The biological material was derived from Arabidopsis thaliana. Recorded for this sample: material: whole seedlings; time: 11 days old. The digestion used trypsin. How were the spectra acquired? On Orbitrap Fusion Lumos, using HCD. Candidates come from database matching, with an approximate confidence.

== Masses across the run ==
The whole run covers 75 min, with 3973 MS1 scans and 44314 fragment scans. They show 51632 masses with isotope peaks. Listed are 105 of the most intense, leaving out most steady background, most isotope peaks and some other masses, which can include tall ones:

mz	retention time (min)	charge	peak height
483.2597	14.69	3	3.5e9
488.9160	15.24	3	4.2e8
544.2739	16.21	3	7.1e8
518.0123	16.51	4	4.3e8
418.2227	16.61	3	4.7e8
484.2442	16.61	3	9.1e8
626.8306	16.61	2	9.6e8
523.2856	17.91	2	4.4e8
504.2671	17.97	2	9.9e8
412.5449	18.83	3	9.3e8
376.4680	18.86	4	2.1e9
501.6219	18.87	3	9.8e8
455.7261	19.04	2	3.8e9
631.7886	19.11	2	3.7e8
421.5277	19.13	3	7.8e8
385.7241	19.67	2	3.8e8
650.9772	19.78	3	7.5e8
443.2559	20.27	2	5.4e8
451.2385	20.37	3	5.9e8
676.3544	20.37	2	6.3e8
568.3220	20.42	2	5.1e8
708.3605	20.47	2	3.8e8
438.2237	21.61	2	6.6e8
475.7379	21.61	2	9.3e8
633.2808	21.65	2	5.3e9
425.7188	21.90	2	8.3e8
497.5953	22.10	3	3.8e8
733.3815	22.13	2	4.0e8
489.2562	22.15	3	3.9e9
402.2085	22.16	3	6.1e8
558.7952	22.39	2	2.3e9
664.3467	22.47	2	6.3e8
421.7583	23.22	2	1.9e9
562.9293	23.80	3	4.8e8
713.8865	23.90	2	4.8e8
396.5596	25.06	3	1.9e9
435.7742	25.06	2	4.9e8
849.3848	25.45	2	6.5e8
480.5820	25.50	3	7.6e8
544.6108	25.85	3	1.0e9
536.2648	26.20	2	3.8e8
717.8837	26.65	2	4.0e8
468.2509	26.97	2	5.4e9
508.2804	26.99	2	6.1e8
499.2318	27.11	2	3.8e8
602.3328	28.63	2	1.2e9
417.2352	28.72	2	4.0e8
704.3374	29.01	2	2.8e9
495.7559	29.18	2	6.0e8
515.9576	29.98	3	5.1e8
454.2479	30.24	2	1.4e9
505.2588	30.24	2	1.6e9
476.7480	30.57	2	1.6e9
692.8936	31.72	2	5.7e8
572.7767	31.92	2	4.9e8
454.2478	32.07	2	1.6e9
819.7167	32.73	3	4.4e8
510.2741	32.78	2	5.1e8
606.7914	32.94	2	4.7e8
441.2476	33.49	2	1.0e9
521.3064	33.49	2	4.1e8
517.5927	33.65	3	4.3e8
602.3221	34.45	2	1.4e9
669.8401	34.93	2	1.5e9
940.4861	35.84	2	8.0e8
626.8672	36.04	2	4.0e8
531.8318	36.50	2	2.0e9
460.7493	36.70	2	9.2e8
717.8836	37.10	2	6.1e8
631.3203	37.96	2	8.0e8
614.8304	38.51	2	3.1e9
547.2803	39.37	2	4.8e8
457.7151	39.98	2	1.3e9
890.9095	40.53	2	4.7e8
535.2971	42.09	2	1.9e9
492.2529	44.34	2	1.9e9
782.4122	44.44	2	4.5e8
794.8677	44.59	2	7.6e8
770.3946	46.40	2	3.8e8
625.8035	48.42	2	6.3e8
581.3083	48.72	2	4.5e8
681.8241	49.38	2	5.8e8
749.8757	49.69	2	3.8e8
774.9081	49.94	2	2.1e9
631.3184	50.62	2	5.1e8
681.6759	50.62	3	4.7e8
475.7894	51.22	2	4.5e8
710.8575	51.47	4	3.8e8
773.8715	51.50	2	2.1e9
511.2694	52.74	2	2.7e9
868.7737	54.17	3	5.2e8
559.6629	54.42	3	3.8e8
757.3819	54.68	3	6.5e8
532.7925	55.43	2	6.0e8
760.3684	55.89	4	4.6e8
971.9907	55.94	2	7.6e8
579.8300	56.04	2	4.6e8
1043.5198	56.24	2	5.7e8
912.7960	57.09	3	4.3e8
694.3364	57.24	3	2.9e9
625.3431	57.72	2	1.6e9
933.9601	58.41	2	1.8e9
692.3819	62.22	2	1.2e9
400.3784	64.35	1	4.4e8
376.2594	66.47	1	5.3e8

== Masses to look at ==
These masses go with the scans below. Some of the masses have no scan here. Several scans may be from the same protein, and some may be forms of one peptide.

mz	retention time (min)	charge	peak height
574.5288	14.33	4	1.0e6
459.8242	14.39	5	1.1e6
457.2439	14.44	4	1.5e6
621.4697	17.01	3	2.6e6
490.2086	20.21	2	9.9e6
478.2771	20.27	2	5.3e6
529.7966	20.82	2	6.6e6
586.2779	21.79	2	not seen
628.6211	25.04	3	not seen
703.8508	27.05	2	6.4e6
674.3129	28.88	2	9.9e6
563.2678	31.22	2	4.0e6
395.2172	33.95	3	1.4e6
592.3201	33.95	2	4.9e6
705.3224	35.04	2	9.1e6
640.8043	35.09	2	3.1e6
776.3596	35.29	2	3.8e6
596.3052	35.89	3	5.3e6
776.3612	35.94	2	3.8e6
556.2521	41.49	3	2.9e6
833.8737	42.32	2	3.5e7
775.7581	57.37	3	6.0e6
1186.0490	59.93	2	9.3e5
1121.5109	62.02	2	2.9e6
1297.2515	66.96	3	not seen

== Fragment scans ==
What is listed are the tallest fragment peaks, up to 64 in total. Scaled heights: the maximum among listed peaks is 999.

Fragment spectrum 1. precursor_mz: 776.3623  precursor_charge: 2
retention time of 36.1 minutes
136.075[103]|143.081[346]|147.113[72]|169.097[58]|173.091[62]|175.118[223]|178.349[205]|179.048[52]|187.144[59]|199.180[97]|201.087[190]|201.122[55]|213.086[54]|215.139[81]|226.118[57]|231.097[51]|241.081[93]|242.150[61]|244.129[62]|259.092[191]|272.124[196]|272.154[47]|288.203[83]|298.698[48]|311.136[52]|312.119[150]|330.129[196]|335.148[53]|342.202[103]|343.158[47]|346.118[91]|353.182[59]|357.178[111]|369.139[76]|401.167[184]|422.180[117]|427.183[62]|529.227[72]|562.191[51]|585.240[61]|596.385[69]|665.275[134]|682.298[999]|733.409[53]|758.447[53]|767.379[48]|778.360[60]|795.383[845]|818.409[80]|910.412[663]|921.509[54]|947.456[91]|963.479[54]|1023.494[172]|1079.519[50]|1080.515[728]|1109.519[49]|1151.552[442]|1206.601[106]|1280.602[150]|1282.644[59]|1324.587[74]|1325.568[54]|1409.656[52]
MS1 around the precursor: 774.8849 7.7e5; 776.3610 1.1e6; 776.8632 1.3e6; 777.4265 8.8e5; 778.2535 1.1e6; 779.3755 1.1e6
Identified fragments: 175.12: y1 +R; 335.15: y2 +C[Carbamidomethyl]; 422.18: y3 +S; 585.24: y4 +Y; 682.30: y5 +P; 795.38: y6 +L; 910.41: y7 +D; 1023.49: y8 +I; 1080.52: y9 +G; 1151.55: y10 +A; 1280.60: y11 +E; 1409.66: y12 +E; 143.08: b2 +AA; 272.12: b3 +E; 401.17: b4 +E; 529.23: b6 +AG; 665.28: y5-NH3; 778.36: y6-NH3; 244.13: a3; 173.09: int. AE-CO; 201.09: int. AE; 231.10: int. EE-CO; 241.08: int. EE-H2O; 242.15: int. AGI; 259.09: int. EE; 312.12: int. AEE-H2O; 330.13: int. AEE; 342.20: int. IDL; 357.18: int. AGID; 136.08: Imm-Y
Best hit: AAEEAGIDLPYSC[Carbamidomethyl]R
Estimated probability: 50%
Other candidates: AAEEAGLDLPYSC[Carbamidomethyl]R (confidence 50%)
Leucine and isoleucine cannot be told apart here.

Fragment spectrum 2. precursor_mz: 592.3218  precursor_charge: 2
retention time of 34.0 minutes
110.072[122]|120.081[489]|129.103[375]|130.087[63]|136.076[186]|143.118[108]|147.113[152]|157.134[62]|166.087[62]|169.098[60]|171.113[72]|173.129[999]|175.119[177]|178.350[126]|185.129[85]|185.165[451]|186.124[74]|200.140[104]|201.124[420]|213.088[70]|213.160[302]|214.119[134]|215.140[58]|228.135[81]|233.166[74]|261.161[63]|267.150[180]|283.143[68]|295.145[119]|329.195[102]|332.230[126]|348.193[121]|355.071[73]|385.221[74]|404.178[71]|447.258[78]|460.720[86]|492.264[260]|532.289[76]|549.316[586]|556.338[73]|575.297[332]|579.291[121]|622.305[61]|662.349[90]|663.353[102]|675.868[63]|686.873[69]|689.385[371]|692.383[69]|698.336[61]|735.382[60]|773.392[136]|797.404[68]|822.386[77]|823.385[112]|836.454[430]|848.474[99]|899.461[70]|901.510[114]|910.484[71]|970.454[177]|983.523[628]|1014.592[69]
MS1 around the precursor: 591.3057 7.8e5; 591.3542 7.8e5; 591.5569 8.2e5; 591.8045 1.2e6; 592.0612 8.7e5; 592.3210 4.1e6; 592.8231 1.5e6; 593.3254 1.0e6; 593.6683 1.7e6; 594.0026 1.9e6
Identified fragments: 147.11: y1 +K; 332.23: y3 +GK; 447.26: y4 +D; 689.39: y6 +IE; 836.45: y7 +F; 983.52: y8 +F; 492.26: y8 2+; 201.12: b2 +SI; 348.19: b3 +F; 129.10: y1-H2O; 130.09: y1-NH3; 173.13: a2; 120.08: Imm-F
Best hit: SIFFIEDGKK
Estimated probability: 99%

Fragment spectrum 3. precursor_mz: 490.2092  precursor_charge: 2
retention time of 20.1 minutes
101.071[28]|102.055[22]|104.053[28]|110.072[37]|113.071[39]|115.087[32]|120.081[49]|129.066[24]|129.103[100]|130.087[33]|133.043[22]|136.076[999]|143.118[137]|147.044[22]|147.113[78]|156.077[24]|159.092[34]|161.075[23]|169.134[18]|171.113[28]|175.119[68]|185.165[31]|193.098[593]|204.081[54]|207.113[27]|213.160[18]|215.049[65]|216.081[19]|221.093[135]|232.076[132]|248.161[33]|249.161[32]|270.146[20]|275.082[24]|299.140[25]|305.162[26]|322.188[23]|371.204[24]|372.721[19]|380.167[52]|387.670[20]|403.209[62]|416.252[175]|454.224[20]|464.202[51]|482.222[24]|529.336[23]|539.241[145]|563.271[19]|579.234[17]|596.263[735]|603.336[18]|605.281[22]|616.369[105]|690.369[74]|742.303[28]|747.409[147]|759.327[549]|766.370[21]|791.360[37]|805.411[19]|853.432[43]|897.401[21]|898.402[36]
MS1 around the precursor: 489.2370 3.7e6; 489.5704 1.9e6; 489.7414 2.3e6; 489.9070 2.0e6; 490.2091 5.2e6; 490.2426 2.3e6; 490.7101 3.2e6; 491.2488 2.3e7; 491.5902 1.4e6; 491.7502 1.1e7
Identified fragments: 175.12: y1 +R; 322.19: y2 +F; 482.22: y3 +C[Carbamidomethyl]; 539.24: y4 +G; 596.26: y5 +G; 759.33: y6 +Y; 380.17: y6 2+; 221.09: b2 +GY; 305.16: y2-NH3; 579.23: y5-NH3; 742.30: y6-NH3; 193.10: a2; 275.08: int. GGC[Carbamidomethyl]; 120.08: Imm-F; 133.04: Imm-C(cam); 136.08: Imm-Y
Best hit: GYYGGC[Carbamidomethyl]FR
Estimated probability: 99%

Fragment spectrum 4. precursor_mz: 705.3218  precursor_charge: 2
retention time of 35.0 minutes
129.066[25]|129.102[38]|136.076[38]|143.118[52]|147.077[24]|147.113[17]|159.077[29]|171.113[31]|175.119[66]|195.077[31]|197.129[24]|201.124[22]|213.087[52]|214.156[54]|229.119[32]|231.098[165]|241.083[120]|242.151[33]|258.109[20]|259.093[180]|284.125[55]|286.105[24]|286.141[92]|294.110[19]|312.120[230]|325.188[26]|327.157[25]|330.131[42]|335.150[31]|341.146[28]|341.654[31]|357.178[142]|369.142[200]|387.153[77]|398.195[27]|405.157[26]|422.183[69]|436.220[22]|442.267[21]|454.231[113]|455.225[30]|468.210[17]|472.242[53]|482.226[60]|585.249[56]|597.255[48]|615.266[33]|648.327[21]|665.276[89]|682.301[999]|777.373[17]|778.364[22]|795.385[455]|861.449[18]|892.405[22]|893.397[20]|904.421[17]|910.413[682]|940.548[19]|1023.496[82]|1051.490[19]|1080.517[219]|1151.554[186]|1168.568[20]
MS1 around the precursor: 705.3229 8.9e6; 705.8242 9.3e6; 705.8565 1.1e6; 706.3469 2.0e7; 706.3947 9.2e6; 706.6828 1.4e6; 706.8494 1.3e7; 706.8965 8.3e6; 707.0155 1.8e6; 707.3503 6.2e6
Identified fragments: 175.12: y1 +R; 335.15: y2 +C[Carbamidomethyl]; 422.18: y3 +S; 585.25: y4 +Y; 682.30: y5 +P; 795.39: y6 +L; 398.20: y6 2+; 910.41: y7 +D; 1023.50: y8 +I; 1080.52: y9 +G; 1151.55: y10 +A; 259.09: b2 +EE; 330.13: b3 +A; 387.15: b4 +G; 615.27: b6 +ID; 405.16: y3-NH3; 665.28: y5-NH3; 777.37: y6-H2O; 778.36: y6-NH3; 892.41: y7-H2O; 241.08: b2-H2O; 312.12: b3-H2O; 369.14: b4-H2O; 482.23: b5-H2O; 597.26: b6-H2O; 231.10: a2; 129.07: int. AG; 143.12: int. GI-CO; 171.11: int. GI; 201.12: int. ID-CO; 229.12: int. ID; 242.15: int. AGI; 258.11: int. EAG; 286.14: int. GID; 357.18: int. AGID; 136.08: Imm-Y
Best hit: EEAGIDLPYSC[Carbamidomethyl]R
Estimated probability: 50%
Other candidates: EEAGLDLPYSC[Carbamidomethyl]R (confidence 50%)
Leucine and isoleucine cannot be told apart here.

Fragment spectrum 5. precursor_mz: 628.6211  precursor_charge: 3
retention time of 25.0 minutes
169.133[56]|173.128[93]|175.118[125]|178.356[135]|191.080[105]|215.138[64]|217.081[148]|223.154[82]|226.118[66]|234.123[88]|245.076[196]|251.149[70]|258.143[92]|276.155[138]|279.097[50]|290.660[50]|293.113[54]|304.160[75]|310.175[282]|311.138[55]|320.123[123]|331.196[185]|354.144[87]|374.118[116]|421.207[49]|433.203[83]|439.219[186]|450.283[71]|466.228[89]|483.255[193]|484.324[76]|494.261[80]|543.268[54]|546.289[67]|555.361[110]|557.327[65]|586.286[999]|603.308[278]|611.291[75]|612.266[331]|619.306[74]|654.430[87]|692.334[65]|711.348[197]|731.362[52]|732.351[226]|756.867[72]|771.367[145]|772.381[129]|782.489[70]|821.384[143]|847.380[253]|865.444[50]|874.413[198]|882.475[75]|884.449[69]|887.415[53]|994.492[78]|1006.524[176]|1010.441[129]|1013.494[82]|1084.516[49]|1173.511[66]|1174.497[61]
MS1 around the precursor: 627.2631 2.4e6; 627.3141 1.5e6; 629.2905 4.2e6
Identified fragments: 175.12: y1 +R; 304.16: y2 +E; 433.20: y3 +E; 546.29: y4 +L; 603.31: y5 +G; 732.35: y6 +E; 847.38: y7 +D; 1010.44: y8 +Y; 1173.51: y9 +Y; 483.26: b4; 290.66: b5 2+ +P; 711.35: b6 +M; 874.41: b7 +Y; 586.29: y5-NH3; 466.23: b4-NH3
Best hit: KPEQPMYYDEGLEER
Estimated probability: 99%
Another precursor seems to contribute: DEEINYYPSK, charge 2, m/z 629.29; its peaks: 245.08: b2; 331.20: y3; 374.12: b3; 494.26: y4; 771.37: y6; 884.45: y7; 1013.49: y8

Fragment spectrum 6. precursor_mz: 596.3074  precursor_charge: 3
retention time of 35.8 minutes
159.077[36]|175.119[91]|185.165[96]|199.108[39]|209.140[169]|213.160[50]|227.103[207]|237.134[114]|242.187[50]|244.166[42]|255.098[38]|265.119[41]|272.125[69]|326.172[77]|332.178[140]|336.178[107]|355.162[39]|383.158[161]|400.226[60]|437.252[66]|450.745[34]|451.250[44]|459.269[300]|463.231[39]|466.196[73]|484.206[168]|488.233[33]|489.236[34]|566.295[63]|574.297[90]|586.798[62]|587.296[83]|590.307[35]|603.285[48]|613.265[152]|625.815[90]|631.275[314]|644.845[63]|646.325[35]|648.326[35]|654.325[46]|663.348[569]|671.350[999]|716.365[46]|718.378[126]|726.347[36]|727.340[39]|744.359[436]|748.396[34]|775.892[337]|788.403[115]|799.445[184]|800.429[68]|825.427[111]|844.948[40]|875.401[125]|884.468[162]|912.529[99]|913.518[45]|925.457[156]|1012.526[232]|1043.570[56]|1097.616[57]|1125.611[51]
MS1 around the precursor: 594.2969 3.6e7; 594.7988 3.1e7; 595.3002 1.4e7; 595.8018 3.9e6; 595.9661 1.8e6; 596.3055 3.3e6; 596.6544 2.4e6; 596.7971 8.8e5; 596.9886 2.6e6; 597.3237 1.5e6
Identified fragments: 175.12: y1 +R; 450.75: y9 2+; 644.85: y13 2+; 718.38: y14 2+ +F; 775.89: y15 2+ +D; 825.43: y16 2+ +V; 237.13: b2 +HV; 209.14: a2; 590.31: parent-H2O 3+
Best hit: HVDFSLTSPFGGGRPGR
Estimated probability: 90%
Another precursor seems to contribute: VLTRPMADQLPEVYR, charge 3, m/z 596.65; its peaks: 213.16: b2; 437.25: y3; 566.30: y4; 663.35: y5; 884.47: b8; 1012.53: b9; 1125.61: b10

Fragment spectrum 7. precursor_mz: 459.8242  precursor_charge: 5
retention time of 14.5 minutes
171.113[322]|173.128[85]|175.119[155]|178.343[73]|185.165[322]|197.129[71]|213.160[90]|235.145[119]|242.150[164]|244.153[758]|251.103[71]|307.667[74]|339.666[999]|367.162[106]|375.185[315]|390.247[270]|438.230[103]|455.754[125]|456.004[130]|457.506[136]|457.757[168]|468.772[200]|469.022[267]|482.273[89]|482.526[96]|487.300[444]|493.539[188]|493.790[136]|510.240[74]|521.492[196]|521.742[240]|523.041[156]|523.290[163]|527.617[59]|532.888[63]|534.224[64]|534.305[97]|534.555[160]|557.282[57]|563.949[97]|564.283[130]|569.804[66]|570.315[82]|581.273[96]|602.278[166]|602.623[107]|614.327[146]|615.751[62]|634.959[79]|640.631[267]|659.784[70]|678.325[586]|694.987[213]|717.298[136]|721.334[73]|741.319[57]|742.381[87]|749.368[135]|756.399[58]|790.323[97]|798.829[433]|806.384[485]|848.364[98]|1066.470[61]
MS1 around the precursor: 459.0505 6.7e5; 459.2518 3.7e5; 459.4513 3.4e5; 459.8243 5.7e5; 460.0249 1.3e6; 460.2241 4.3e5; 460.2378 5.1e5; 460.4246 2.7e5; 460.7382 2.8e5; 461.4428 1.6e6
Identified fragments: 175.12: y1 +R; 390.25: y3 +SK; 487.30: y4 +P; 244.15: y4 2+; 756.40: y7 +PGD; 563.95: y14 3+; 640.63: y16 3+ +DD; 694.99: y17 3+ +Y; 213.16: b2 +IV; 235.15: y4-H2O 2+; 185.17: a2; 367.16: int. PPGD; 564.28: y14 3+ isotope
Best hit: IVYDDHNHERYPPGDPSKR
Estimated probability: 90%
Another precursor seems to contribute: IGAPAM[Oxidation]TSR, charge 2, m/z 460.24; its peaks: 171.11: b2; 242.15: b3; 581.27: y5; 678.33: y6; 806.38: y8

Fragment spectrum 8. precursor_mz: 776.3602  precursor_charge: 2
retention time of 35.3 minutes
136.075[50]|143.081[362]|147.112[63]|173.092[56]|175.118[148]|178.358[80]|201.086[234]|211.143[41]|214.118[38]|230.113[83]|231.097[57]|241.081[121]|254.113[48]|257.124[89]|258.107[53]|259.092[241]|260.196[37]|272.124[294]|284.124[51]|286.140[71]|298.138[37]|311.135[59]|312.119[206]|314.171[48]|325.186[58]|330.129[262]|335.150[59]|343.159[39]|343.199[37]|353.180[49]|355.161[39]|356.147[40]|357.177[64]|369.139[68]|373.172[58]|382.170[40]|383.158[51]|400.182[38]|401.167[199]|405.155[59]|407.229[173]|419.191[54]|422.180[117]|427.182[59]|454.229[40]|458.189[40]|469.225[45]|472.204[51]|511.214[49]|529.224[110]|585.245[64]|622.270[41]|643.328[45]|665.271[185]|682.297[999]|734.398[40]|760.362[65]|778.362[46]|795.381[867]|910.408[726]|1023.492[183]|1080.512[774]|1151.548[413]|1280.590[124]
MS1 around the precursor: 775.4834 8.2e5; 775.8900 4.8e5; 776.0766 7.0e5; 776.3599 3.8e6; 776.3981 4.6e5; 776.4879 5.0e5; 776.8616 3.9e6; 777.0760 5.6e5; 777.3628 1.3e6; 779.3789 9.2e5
Identified fragments: 175.12: y1 +R; 335.15: y2 +C[Carbamidomethyl]; 422.18: y3 +S; 585.25: y4 +Y; 682.30: y5 +P; 795.38: y6 +L; 910.41: y7 +D; 1023.49: y8 +I; 1080.51: y9 +G; 1151.55: y10 +A; 1280.59: y11 +E; 143.08: b2 +AA; 272.12: b3 +E; 401.17: b4 +E; 472.20: b5 +A; 529.22: b6 +G; 405.16: y3-NH3; 665.27: y5-NH3; 778.36: y6-NH3; 254.11: b3-H2O; 383.16: b4-H2O; 511.21: b6-H2O; 373.17: a4; 173.09: int. AE-CO; 201.09: int. AE; 211.14: int. LP; 231.10: int. EE-CO; 241.08: int. EE-H2O; 258.11: int. EAG; 259.09: int. EE; 286.14: int. GID; 312.12: int. AEE-H2O; 330.13: int. AEE; 357.18: int. AGID; 136.08: Imm-Y
Best hit: AAEEAGIDLPYSC[Carbamidomethyl]R
Estimated probability: 50%
Other candidates: AAEEAGLDLPYSC[Carbamidomethyl]R (confidence 50%)
Leucine and isoleucine cannot be told apart here.

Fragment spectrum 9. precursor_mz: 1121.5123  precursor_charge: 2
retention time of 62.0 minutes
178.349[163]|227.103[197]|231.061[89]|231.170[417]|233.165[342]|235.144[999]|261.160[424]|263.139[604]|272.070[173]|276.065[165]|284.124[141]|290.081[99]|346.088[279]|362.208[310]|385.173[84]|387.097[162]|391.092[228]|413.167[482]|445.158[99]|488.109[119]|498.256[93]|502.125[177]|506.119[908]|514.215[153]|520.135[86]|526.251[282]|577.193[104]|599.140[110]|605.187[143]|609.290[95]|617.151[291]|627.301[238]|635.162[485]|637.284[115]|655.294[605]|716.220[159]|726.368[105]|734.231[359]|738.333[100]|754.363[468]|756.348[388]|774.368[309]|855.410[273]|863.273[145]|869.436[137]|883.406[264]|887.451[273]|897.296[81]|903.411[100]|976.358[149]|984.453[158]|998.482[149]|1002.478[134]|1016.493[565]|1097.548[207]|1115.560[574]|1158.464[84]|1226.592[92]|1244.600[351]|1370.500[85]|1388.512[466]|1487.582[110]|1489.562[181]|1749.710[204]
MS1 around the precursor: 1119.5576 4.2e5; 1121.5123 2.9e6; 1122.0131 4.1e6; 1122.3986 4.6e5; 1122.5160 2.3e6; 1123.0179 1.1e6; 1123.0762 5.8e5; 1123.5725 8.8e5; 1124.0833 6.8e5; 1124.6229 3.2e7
Identified fragments: 231.17: y2 +VL; 261.16: b2 +FI; 362.21: b3 +T; 774.37: b7; 887.45: b8 +L; 1016.49: b9 +E; 1115.56: b10 +V; 1244.60: b11 +E; 1749.71: b15; 869.44: b8-H2O; 998.48: b9-H2O; 1097.55: b10-H2O; 1226.59: b11-H2O; 233.17: a2; 284.12: int. PEG; 346.09: int. DDD; 385.17: int. TPEG; 391.09: int. C[Carbamidomethyl]DD; 413.17: int. PEGE; 445.16: int. DDDV; 506.12: int. C[Carbamidomethyl]DDD; 520.14: int. EC[Carbamidomethyl]DD; 526.25: int. PEGEL; 655.29: int. PEGELE
Best hit: FITPEGELEVEC[Carbamidomethyl]DDDVYVL
Estimated probability: 99%

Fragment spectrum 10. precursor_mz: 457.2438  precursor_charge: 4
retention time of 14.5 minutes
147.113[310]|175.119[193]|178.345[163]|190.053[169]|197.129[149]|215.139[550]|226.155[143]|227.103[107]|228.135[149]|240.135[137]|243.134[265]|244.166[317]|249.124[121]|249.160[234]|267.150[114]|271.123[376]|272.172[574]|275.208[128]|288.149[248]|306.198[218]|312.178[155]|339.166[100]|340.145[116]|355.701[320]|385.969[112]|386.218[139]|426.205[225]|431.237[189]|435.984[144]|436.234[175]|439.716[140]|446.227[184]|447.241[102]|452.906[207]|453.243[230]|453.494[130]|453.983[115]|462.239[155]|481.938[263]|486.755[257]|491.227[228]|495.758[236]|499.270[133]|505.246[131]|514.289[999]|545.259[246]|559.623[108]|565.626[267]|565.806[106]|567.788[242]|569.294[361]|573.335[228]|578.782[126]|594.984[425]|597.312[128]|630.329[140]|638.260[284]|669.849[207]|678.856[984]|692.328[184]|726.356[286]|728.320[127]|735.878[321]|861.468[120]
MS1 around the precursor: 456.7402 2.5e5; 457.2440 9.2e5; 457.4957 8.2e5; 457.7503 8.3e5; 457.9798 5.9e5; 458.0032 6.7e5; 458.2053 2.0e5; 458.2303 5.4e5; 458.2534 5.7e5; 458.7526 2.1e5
Identified fragments: 147.11: y1 +K; 244.17: y2 +P; 565.81: y9 2+; 630.33: y10 2+ +E; 678.86: y11 2+ +P; 452.91: y11 3+; 735.88: y12 2+ +N; 243.13: b2 +IE; 226.16: y2-H2O; 306.20: y5-H2O 2+; 669.85: y11-H2O 2+; 215.14: a2; 453.24: y11 3+ isotope
Best hit: IELNPEKEEDEKKPK
Estimated probability: 99%

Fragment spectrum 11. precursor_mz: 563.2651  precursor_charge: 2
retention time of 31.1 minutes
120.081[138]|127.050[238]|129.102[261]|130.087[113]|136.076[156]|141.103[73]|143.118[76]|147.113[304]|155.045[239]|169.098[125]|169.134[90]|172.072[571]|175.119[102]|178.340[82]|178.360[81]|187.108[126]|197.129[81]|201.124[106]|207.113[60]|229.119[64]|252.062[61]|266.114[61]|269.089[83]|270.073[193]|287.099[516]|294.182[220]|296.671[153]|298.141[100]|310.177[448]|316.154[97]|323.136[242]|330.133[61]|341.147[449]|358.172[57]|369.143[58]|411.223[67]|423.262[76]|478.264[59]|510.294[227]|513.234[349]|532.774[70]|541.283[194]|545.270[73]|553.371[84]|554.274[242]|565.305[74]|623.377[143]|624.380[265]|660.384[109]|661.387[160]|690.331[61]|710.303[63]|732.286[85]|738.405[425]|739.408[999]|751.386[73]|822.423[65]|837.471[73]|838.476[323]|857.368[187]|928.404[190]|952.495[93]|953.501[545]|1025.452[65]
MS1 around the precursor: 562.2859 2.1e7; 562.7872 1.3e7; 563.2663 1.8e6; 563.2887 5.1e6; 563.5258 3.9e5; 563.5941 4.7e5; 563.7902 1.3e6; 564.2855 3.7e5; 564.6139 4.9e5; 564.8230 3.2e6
Identified fragments: 147.11: y1 +K; 565.31: y5; 751.39: y6 +W; 822.42: y7 +A; 129.10: y1-H2O; 130.09: y1-NH3
Best hit: SSEAWSMISK
Estimated probability: 90%
Other candidates: VPAFEDGDFK selected as M+1 (confidence 5%)
Different peptides fit this precursor.
Another precursor seems to contribute: GNDVDLSIYK, charge 2, m/z 562.29; its peaks: 172.07: b2; 287.10: b3; 310.18: y2; 423.26: y3; 510.29: y4; 623.38: y5; 738.41: y6; 837.47: y7

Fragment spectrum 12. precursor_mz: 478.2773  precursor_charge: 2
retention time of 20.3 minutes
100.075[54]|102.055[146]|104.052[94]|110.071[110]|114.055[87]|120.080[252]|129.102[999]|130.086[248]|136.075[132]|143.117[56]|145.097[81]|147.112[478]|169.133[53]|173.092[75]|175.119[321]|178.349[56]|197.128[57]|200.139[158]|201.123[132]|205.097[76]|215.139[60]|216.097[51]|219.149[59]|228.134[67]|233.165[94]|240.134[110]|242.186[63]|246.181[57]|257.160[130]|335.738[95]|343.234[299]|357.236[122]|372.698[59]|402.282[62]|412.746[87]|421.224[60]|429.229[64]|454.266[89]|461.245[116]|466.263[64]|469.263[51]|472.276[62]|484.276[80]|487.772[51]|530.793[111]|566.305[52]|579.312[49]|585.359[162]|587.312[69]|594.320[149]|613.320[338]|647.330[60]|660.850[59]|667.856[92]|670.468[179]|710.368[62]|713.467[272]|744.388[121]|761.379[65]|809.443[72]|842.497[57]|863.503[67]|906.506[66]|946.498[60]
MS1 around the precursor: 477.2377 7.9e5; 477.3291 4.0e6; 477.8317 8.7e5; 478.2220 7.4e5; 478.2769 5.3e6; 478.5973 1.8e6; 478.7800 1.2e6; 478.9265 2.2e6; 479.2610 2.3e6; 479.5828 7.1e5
Identified fragments: 147.11: y1 +K; 246.18: y2 +V; 343.23: y3 +P; 472.28: y4 +E; 585.36: y5 +L; 357.24: y6 2+ +K; 842.50: y7 +E; 114.06: b1 +[Acetyl]-A; 484.28: b4 +EKL; 613.32: b5 +E; 710.37: b6 +P; 809.44: b7 +V; 129.10: y1-H2O; 130.09: y1-NH3; 454.27: y4-H2O; 412.75: y7-H2O 2+; 466.26: b4-H2O; 102.06: Imm-E
Best hit: [Acetyl]-AEKLEPVK
Estimated probability: 99%

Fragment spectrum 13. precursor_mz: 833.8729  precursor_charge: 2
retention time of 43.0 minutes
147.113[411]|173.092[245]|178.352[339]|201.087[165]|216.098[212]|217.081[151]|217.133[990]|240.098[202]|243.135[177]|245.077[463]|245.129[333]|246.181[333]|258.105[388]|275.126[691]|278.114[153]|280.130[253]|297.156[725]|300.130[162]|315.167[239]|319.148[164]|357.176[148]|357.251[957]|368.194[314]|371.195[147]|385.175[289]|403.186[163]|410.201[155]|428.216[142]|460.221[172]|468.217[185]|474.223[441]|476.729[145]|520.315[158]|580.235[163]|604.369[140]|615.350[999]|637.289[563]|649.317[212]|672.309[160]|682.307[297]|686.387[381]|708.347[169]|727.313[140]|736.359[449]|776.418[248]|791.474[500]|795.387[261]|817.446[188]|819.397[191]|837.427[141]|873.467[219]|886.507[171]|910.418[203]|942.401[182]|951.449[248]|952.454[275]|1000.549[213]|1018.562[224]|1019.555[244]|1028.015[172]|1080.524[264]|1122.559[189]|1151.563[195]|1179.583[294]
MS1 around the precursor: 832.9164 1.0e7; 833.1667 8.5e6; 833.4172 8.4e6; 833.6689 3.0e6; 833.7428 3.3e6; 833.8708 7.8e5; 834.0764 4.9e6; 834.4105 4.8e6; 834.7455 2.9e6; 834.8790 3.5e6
Identified fragments: 682.31: y5; 795.39: y6 +L; 910.42: y7 +D; 1080.52: y9 +GI; 1151.56: y10 +A; 240.10: b3-H2O
Best hit: DAAEEAGIDLPYSC[Carbamidomethyl]R
Estimated probability: 45%
Other candidates: DAAEEAGLDLPYSC[Carbamidomethyl]R (confidence 45%)
Leucine and isoleucine cannot be told apart here.

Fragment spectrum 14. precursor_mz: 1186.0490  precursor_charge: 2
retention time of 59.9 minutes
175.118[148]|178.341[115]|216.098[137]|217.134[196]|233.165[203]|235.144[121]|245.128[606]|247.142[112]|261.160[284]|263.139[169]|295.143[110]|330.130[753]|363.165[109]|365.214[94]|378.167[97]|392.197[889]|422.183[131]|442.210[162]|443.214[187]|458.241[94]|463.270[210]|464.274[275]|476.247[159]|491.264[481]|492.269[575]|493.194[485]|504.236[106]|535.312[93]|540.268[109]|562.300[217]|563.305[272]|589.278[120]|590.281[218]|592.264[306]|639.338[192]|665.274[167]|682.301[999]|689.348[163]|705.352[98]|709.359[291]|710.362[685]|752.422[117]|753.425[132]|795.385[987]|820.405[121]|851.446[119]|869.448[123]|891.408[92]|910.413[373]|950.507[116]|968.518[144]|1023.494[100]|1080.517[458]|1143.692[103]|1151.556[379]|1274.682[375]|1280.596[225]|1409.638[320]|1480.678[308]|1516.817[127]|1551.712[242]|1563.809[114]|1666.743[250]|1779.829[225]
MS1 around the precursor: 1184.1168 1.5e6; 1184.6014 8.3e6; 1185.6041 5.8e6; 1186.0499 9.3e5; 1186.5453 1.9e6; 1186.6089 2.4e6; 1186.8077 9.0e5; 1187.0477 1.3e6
Identified fragments: 175.12: y1 +R; 422.18: y3 +SC[Carbamidomethyl]; 682.30: y5 +PY; 795.39: y6 +L; 910.41: y7 +D; 1023.49: y8 +I; 1080.52: y9 +G; 1151.56: y10 +A; 1280.60: y11 +E; 1409.64: y12 +E; 1480.68: y13 +A; 1551.71: y14 +A; 1666.74: y15 +D; 1779.83: y16 +L; 330.13: b3 +DDV; 493.19: b4 +Y; 592.26: b5 +V; 705.35: b6 +L; 891.41: b8 +DA; 665.27: y5-NH3; 235.14: int. VY-CO; 263.14: int. VY; 378.17: int. DVY
Best hit: DDVYVLDAAEEAGIDLPYSC[Carbamidomethyl]R
Estimated probability: 99%

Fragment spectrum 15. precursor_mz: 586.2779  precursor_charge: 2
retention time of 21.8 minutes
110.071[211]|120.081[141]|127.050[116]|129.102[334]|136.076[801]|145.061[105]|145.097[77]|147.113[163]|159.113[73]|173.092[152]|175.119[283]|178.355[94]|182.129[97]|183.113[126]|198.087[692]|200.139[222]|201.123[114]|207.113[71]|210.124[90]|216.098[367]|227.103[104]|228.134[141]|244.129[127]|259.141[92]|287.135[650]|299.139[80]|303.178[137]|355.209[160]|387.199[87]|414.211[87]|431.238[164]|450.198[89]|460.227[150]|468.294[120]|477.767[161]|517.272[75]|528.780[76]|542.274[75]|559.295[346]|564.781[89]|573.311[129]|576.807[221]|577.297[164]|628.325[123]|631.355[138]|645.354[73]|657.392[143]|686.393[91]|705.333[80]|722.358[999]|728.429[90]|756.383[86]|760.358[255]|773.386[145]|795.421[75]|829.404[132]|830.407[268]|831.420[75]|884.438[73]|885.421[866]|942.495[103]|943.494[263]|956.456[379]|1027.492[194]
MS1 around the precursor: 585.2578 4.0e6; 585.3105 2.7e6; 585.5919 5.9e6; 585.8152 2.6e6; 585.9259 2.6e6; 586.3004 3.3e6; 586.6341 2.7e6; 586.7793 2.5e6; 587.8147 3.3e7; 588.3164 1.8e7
Identified fragments: none made
Best hit: not identified

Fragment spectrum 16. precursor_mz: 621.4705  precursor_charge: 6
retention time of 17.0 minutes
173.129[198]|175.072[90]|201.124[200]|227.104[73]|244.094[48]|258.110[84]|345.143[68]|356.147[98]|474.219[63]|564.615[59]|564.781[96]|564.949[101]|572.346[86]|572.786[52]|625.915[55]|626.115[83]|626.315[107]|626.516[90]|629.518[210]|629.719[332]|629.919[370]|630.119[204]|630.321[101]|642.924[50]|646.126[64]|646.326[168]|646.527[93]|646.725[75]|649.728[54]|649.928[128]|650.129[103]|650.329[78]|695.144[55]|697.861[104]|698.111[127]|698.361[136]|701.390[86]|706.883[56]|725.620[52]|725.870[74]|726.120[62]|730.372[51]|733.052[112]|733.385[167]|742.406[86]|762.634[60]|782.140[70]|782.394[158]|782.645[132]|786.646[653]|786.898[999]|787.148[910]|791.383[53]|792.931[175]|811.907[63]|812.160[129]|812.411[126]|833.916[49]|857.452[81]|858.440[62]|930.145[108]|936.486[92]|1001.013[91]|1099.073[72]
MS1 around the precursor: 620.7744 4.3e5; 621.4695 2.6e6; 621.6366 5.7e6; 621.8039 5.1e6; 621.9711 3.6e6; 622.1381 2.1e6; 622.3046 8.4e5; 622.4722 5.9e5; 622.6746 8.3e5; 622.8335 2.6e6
Identified fragments: none made
Best hit: unassigned

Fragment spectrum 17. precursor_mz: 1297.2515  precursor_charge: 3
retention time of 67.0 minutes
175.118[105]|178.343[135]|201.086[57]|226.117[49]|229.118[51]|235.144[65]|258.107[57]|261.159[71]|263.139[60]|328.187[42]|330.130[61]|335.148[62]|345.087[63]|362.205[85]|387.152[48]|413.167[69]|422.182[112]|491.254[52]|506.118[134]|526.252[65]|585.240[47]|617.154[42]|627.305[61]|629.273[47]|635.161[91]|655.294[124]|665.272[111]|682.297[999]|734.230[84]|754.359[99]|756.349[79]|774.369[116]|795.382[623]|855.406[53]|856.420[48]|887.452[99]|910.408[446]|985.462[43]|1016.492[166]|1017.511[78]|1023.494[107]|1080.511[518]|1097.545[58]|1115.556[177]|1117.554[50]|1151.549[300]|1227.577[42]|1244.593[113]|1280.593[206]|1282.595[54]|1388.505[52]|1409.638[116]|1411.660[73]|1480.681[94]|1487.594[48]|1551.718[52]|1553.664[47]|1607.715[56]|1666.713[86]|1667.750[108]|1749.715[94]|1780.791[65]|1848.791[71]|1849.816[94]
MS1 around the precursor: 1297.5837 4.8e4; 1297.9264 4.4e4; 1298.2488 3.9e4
Relative to scan 14, this peptide measures about 1518.65 Da heavier. The peaks in common include scan 14's y8, y9, y10, y11, y12, y13, y14 and y15. Moved by the same mass: scan 14's b3 to 1848.79 (b16 here).
Identified fragments: 175.12: y1 +R; 335.15: y2 +C[Carbamidomethyl]; 422.18: y3 +S; 585.24: y4 +Y; 682.30: y5 +P; 795.38: y6 +L; 910.41: y7 +D; 1023.49: y8 +I; 1080.51: y9 +G; 1151.55: y10 +A; 1280.59: y11 +E; 1409.64: y12 +E; 1480.68: y13 +A; 1551.72: y14 +A; 1666.71: y15 +D; 261.16: b2 +FI; 362.21: b3 +T; 774.37: b7; 887.45: b8 +L; 1016.49: b9 +E; 1115.56: b10 +V; 1244.59: b11 +E; 1749.72: b15; 1848.79: b16 +V; 665.27: y5-NH3; 627.31: b6-H2O; 756.35: b7-H2O; 1097.55: b10-H2O; 201.09: int. AE; 229.12: int. EV; 235.14: int. VY-CO; 258.11: int. DAA; 263.14: int. VY; 328.19: int. VLD; 330.13: int. DDV; 387.15: int. DAAE; 413.17: int. PEGE; 506.12: int. C[Carbamidomethyl]DDD; 526.25: int. PEGEL; 655.29: int. PEGELE
Best hit: FITPEGELEVEC[Carbamidomethyl]DDDVYVLDAAEEAGIDLPYSC[Carbamidomethyl]R
Estimated probability: 99%

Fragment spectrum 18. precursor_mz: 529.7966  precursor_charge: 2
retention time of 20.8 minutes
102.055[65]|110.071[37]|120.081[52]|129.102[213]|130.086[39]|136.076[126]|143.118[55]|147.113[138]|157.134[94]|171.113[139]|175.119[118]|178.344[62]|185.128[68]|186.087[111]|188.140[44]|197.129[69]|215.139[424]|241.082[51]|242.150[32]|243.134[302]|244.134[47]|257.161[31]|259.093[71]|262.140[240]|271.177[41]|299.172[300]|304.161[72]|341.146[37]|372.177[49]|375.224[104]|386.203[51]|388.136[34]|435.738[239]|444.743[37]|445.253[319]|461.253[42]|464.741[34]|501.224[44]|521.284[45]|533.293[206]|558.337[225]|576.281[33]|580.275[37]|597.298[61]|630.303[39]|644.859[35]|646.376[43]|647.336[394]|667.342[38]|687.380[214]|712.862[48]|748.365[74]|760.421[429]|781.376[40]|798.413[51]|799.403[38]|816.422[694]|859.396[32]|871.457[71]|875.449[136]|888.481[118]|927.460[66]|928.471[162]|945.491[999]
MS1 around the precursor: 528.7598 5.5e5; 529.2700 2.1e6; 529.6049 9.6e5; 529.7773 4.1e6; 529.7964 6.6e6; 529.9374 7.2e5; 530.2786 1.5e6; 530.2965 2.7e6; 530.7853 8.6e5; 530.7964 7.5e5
Identified fragments: 147.11: y1 +K; 262.14: y2 +D; 375.22: y3 +I; 533.29: y5 +SA; 647.34: y6 +N; 760.42: y7 +L; 888.48: y8 +Q; 444.74: y8 2+; 171.11: b2 +IG; 299.17: b3 +Q; 129.10: y1-H2O; 130.09: y1-NH3; 871.46: y8-NH3; 435.74: y8-H2O 2+; 928.47: y9-NH3; 464.74: y9-NH3 2+; 667.34: b7-NH3; 143.12: a2; 271.18: a3; 521.28: parent-NH3 2+; 157.13: int. AI-CO; 185.13: int. AI; 186.09: int. GQ; 242.15: int. QL; 386.20: int. LNSA
Best hit: IGQLNSAIDK
Estimated probability: 99%
Another precursor seems to contribute: IEEELGNVR, charge 2, m/z 529.78; its peaks: 175.12: y1; 243.13: b2; 372.18: b3; 445.25: y4; 558.34: y5; 687.38: y6; 816.42: y7

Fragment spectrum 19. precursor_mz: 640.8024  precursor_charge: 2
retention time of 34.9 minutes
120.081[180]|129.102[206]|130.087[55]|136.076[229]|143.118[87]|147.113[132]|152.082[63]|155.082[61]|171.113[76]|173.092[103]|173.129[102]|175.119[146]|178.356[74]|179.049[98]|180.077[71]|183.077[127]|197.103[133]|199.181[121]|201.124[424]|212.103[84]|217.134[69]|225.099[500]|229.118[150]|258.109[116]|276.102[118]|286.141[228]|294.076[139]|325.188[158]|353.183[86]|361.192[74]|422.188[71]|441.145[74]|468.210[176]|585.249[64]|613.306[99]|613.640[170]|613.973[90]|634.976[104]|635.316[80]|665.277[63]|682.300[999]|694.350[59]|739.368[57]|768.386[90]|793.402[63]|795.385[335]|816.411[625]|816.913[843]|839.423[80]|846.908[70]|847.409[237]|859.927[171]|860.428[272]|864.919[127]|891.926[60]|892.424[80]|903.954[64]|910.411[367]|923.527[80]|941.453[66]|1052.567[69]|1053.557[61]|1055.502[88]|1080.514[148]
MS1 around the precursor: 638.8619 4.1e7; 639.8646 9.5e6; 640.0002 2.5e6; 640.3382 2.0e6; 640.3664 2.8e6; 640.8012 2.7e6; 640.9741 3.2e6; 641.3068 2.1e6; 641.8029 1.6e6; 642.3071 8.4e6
Identified fragments: 175.12: y1 +R; 422.19: y3 +SC[Carbamidomethyl]; 585.25: y4 +Y; 682.30: y5 +P; 795.39: y6 +L; 910.41: y7 +D; 1080.51: y9 +GI; 258.11: b3 +EAG; 665.28: y5-NH3; 183.08: b2-H2O; 353.18: b4-H2O; 468.21: b5-H2O; 173.09: a2; 286.14: int. GID; 136.08: Imm-Y
Best hit: EAGIDLPYSC[Carbamidomethyl]R
Estimated probability: 50%
Other candidates: EAGLDLPYSC[Carbamidomethyl]R (confidence 50%)
Leucine and isoleucine cannot be told apart here.

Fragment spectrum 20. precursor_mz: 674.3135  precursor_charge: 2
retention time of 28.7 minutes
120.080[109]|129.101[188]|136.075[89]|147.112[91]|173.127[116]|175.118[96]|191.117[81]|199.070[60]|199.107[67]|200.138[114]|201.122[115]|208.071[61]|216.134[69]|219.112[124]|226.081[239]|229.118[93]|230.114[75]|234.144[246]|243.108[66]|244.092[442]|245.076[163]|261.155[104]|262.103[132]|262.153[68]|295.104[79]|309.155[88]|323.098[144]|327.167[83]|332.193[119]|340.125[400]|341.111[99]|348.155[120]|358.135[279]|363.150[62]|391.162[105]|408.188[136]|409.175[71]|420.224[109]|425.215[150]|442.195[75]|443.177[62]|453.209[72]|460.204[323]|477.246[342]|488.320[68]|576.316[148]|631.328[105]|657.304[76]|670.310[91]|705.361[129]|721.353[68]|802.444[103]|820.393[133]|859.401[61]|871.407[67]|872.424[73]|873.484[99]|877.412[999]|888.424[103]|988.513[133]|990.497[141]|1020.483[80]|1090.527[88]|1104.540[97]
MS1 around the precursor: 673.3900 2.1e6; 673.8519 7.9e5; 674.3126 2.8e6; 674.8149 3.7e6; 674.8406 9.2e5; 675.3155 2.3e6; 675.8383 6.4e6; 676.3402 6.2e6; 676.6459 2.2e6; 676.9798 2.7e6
Identified fragments: 147.11: y1 +K; 234.14: y2 +S; 420.22: y3 +W; 477.25: y4 +G; 576.32: y5 +V; 705.36: y6 +E; 820.39: y7 +D; 877.41: y8 +G; 990.50: y9 +I; 1104.54: y10 +N; 244.09: b2 +EN; 358.14: b3 +N; 129.10: y1-H2O; 216.13: y2-H2O; 859.40: y8-H2O; 226.08: b2-H2O; 340.13: b3-H2O; 341.11: b3-NH3; 453.21: b4-H2O; 201.12: int. EV-CO; 229.12: int. EV; 245.08: int. DE
Best hit: ENNIGDEVGWSK
Estimated probability: 99%

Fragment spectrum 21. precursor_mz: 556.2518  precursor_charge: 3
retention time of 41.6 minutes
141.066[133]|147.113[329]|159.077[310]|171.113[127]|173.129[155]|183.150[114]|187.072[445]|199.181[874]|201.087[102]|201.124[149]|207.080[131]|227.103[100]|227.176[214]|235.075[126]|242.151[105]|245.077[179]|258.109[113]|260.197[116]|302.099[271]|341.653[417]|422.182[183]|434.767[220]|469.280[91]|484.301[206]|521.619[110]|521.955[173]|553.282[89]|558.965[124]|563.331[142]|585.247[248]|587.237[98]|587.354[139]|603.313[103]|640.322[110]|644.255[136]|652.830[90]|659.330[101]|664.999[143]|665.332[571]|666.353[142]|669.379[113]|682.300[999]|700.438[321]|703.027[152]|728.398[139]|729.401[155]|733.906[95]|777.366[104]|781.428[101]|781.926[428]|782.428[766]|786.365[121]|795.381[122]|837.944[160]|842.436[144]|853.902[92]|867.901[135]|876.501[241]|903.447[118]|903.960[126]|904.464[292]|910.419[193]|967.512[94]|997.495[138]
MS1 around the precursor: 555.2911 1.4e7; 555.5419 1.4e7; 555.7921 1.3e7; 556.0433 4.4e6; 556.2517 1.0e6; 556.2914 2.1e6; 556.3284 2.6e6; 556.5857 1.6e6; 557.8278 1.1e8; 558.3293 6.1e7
Identified fragments: 422.18: y3 +SC[Carbamidomethyl]R; 585.25: y4 +Y; 682.30: y5 +P; 341.65: y5 2+; 795.38: y6 +L; 910.42: y7 +D; 187.07: b2 +DA; 258.11: b3 +A; 587.24: b6 +EEA; 644.26: b7 +G; 777.37: y6-H2O; 159.08: a2; 242.15: int. AGI
Best hit: DAAEEAGIDLPYSC[Carbamidomethyl]R
Estimated probability: 50%
Other candidates: DAAEEAGLDLPYSC[Carbamidomethyl]R (confidence 50%)
Leucine and isoleucine cannot be told apart here.

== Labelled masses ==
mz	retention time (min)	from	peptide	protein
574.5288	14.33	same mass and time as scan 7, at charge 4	IVYDDHNHERYPPGDPSKR	UCR1-1 (or a close relative)
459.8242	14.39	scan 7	IVYDDHNHERYPPGDPSKR	UCR1-1 (or a close relative)
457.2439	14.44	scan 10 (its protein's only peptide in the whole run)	IELNPEKEEDEKKPK	OVA1 (rests on one peptide)
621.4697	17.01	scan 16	unlabelled	-
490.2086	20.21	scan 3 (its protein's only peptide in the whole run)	GYYGGC[Carbamidomethyl]FR	Glycine-rich protein (A0A178VXA9) (rests on one peptide)
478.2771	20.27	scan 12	[Acetyl]-AEKLEPVK	hypothetical protein (A0A7G2F7P3)
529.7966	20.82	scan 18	IGQLNSAIDK	Low-density receptor-like protein (F4IYH7)
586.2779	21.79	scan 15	unlabelled	-
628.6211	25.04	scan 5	KPEQPMYYDEGLEER	Low-density receptor-like protein (F4IYH7)
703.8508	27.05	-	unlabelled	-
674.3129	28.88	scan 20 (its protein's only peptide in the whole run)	ENNIGDEVGWSK	Late embryogenesis abundant protein (LEA) family protein (F4IYB7) (rests on one peptide)
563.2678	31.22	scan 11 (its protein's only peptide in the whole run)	SSEAWSMISK	PVA13 (rests on one peptide)
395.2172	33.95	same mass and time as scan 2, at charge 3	SIFFIEDGKK	hypothetical protein (A0A7G2F7P3)
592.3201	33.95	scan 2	SIFFIEDGKK	hypothetical protein (A0A7G2F7P3)
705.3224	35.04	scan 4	EEAGIDLPYSC[Carbamidomethyl]R (I or L uncertain)	FD2 (or a close relative)
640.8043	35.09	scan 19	EAGIDLPYSC[Carbamidomethyl]R (I or L uncertain)	FD2 (or a close relative)
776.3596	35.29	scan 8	AAEEAGIDLPYSC[Carbamidomethyl]R (I or L uncertain)	FD2 (or a close relative)
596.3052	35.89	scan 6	HVDFSLTSPFGGGRPGR	RPS9C
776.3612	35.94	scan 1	AAEEAGIDLPYSC[Carbamidomethyl]R (I or L uncertain)	FD2 (or a close relative)
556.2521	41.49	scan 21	DAAEEAGIDLPYSC[Carbamidomethyl]R (I or L uncertain)	FD2 (or a close relative)
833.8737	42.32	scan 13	DAAEEAGIDLPYSC[Carbamidomethyl]R (I or L uncertain)	FD2 (or a close relative)
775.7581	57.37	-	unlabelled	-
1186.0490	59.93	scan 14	DDVYVLDAAEEAGIDLPYSC[Carbamidomethyl]R	FD2
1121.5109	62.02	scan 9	FITPEGELEVEC[Carbamidomethyl]DDDVYVL	FD2
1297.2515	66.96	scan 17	FITPEGELEVEC[Carbamidomethyl]DDDVYVLDAAEEAGIDLPYSC[Carbamidomethyl]R	FD2

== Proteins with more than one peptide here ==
- Scans 1, 4, 8, 9, 13, 14, 17, 19 and 21: 7 peptides of Ferredoxin-2, chloroplastic (FD2, P16972). These scans cover residues 59-92 of its 148 residues. 4 of the peptides could also come from a close relative.
- Scans 2 and 12: 2 peptides of hypothetical protein (AT9943_LOCUS18928, A0A7G2F7P3). These scans cover residues 176-183 and 355-364 of its 368 residues.
- Scans 5 and 18: 2 peptides of Low-density receptor-like protein (At3g02900, F4IYH7). These scans cover residues 104-118 and 126-135 of its 168 residues.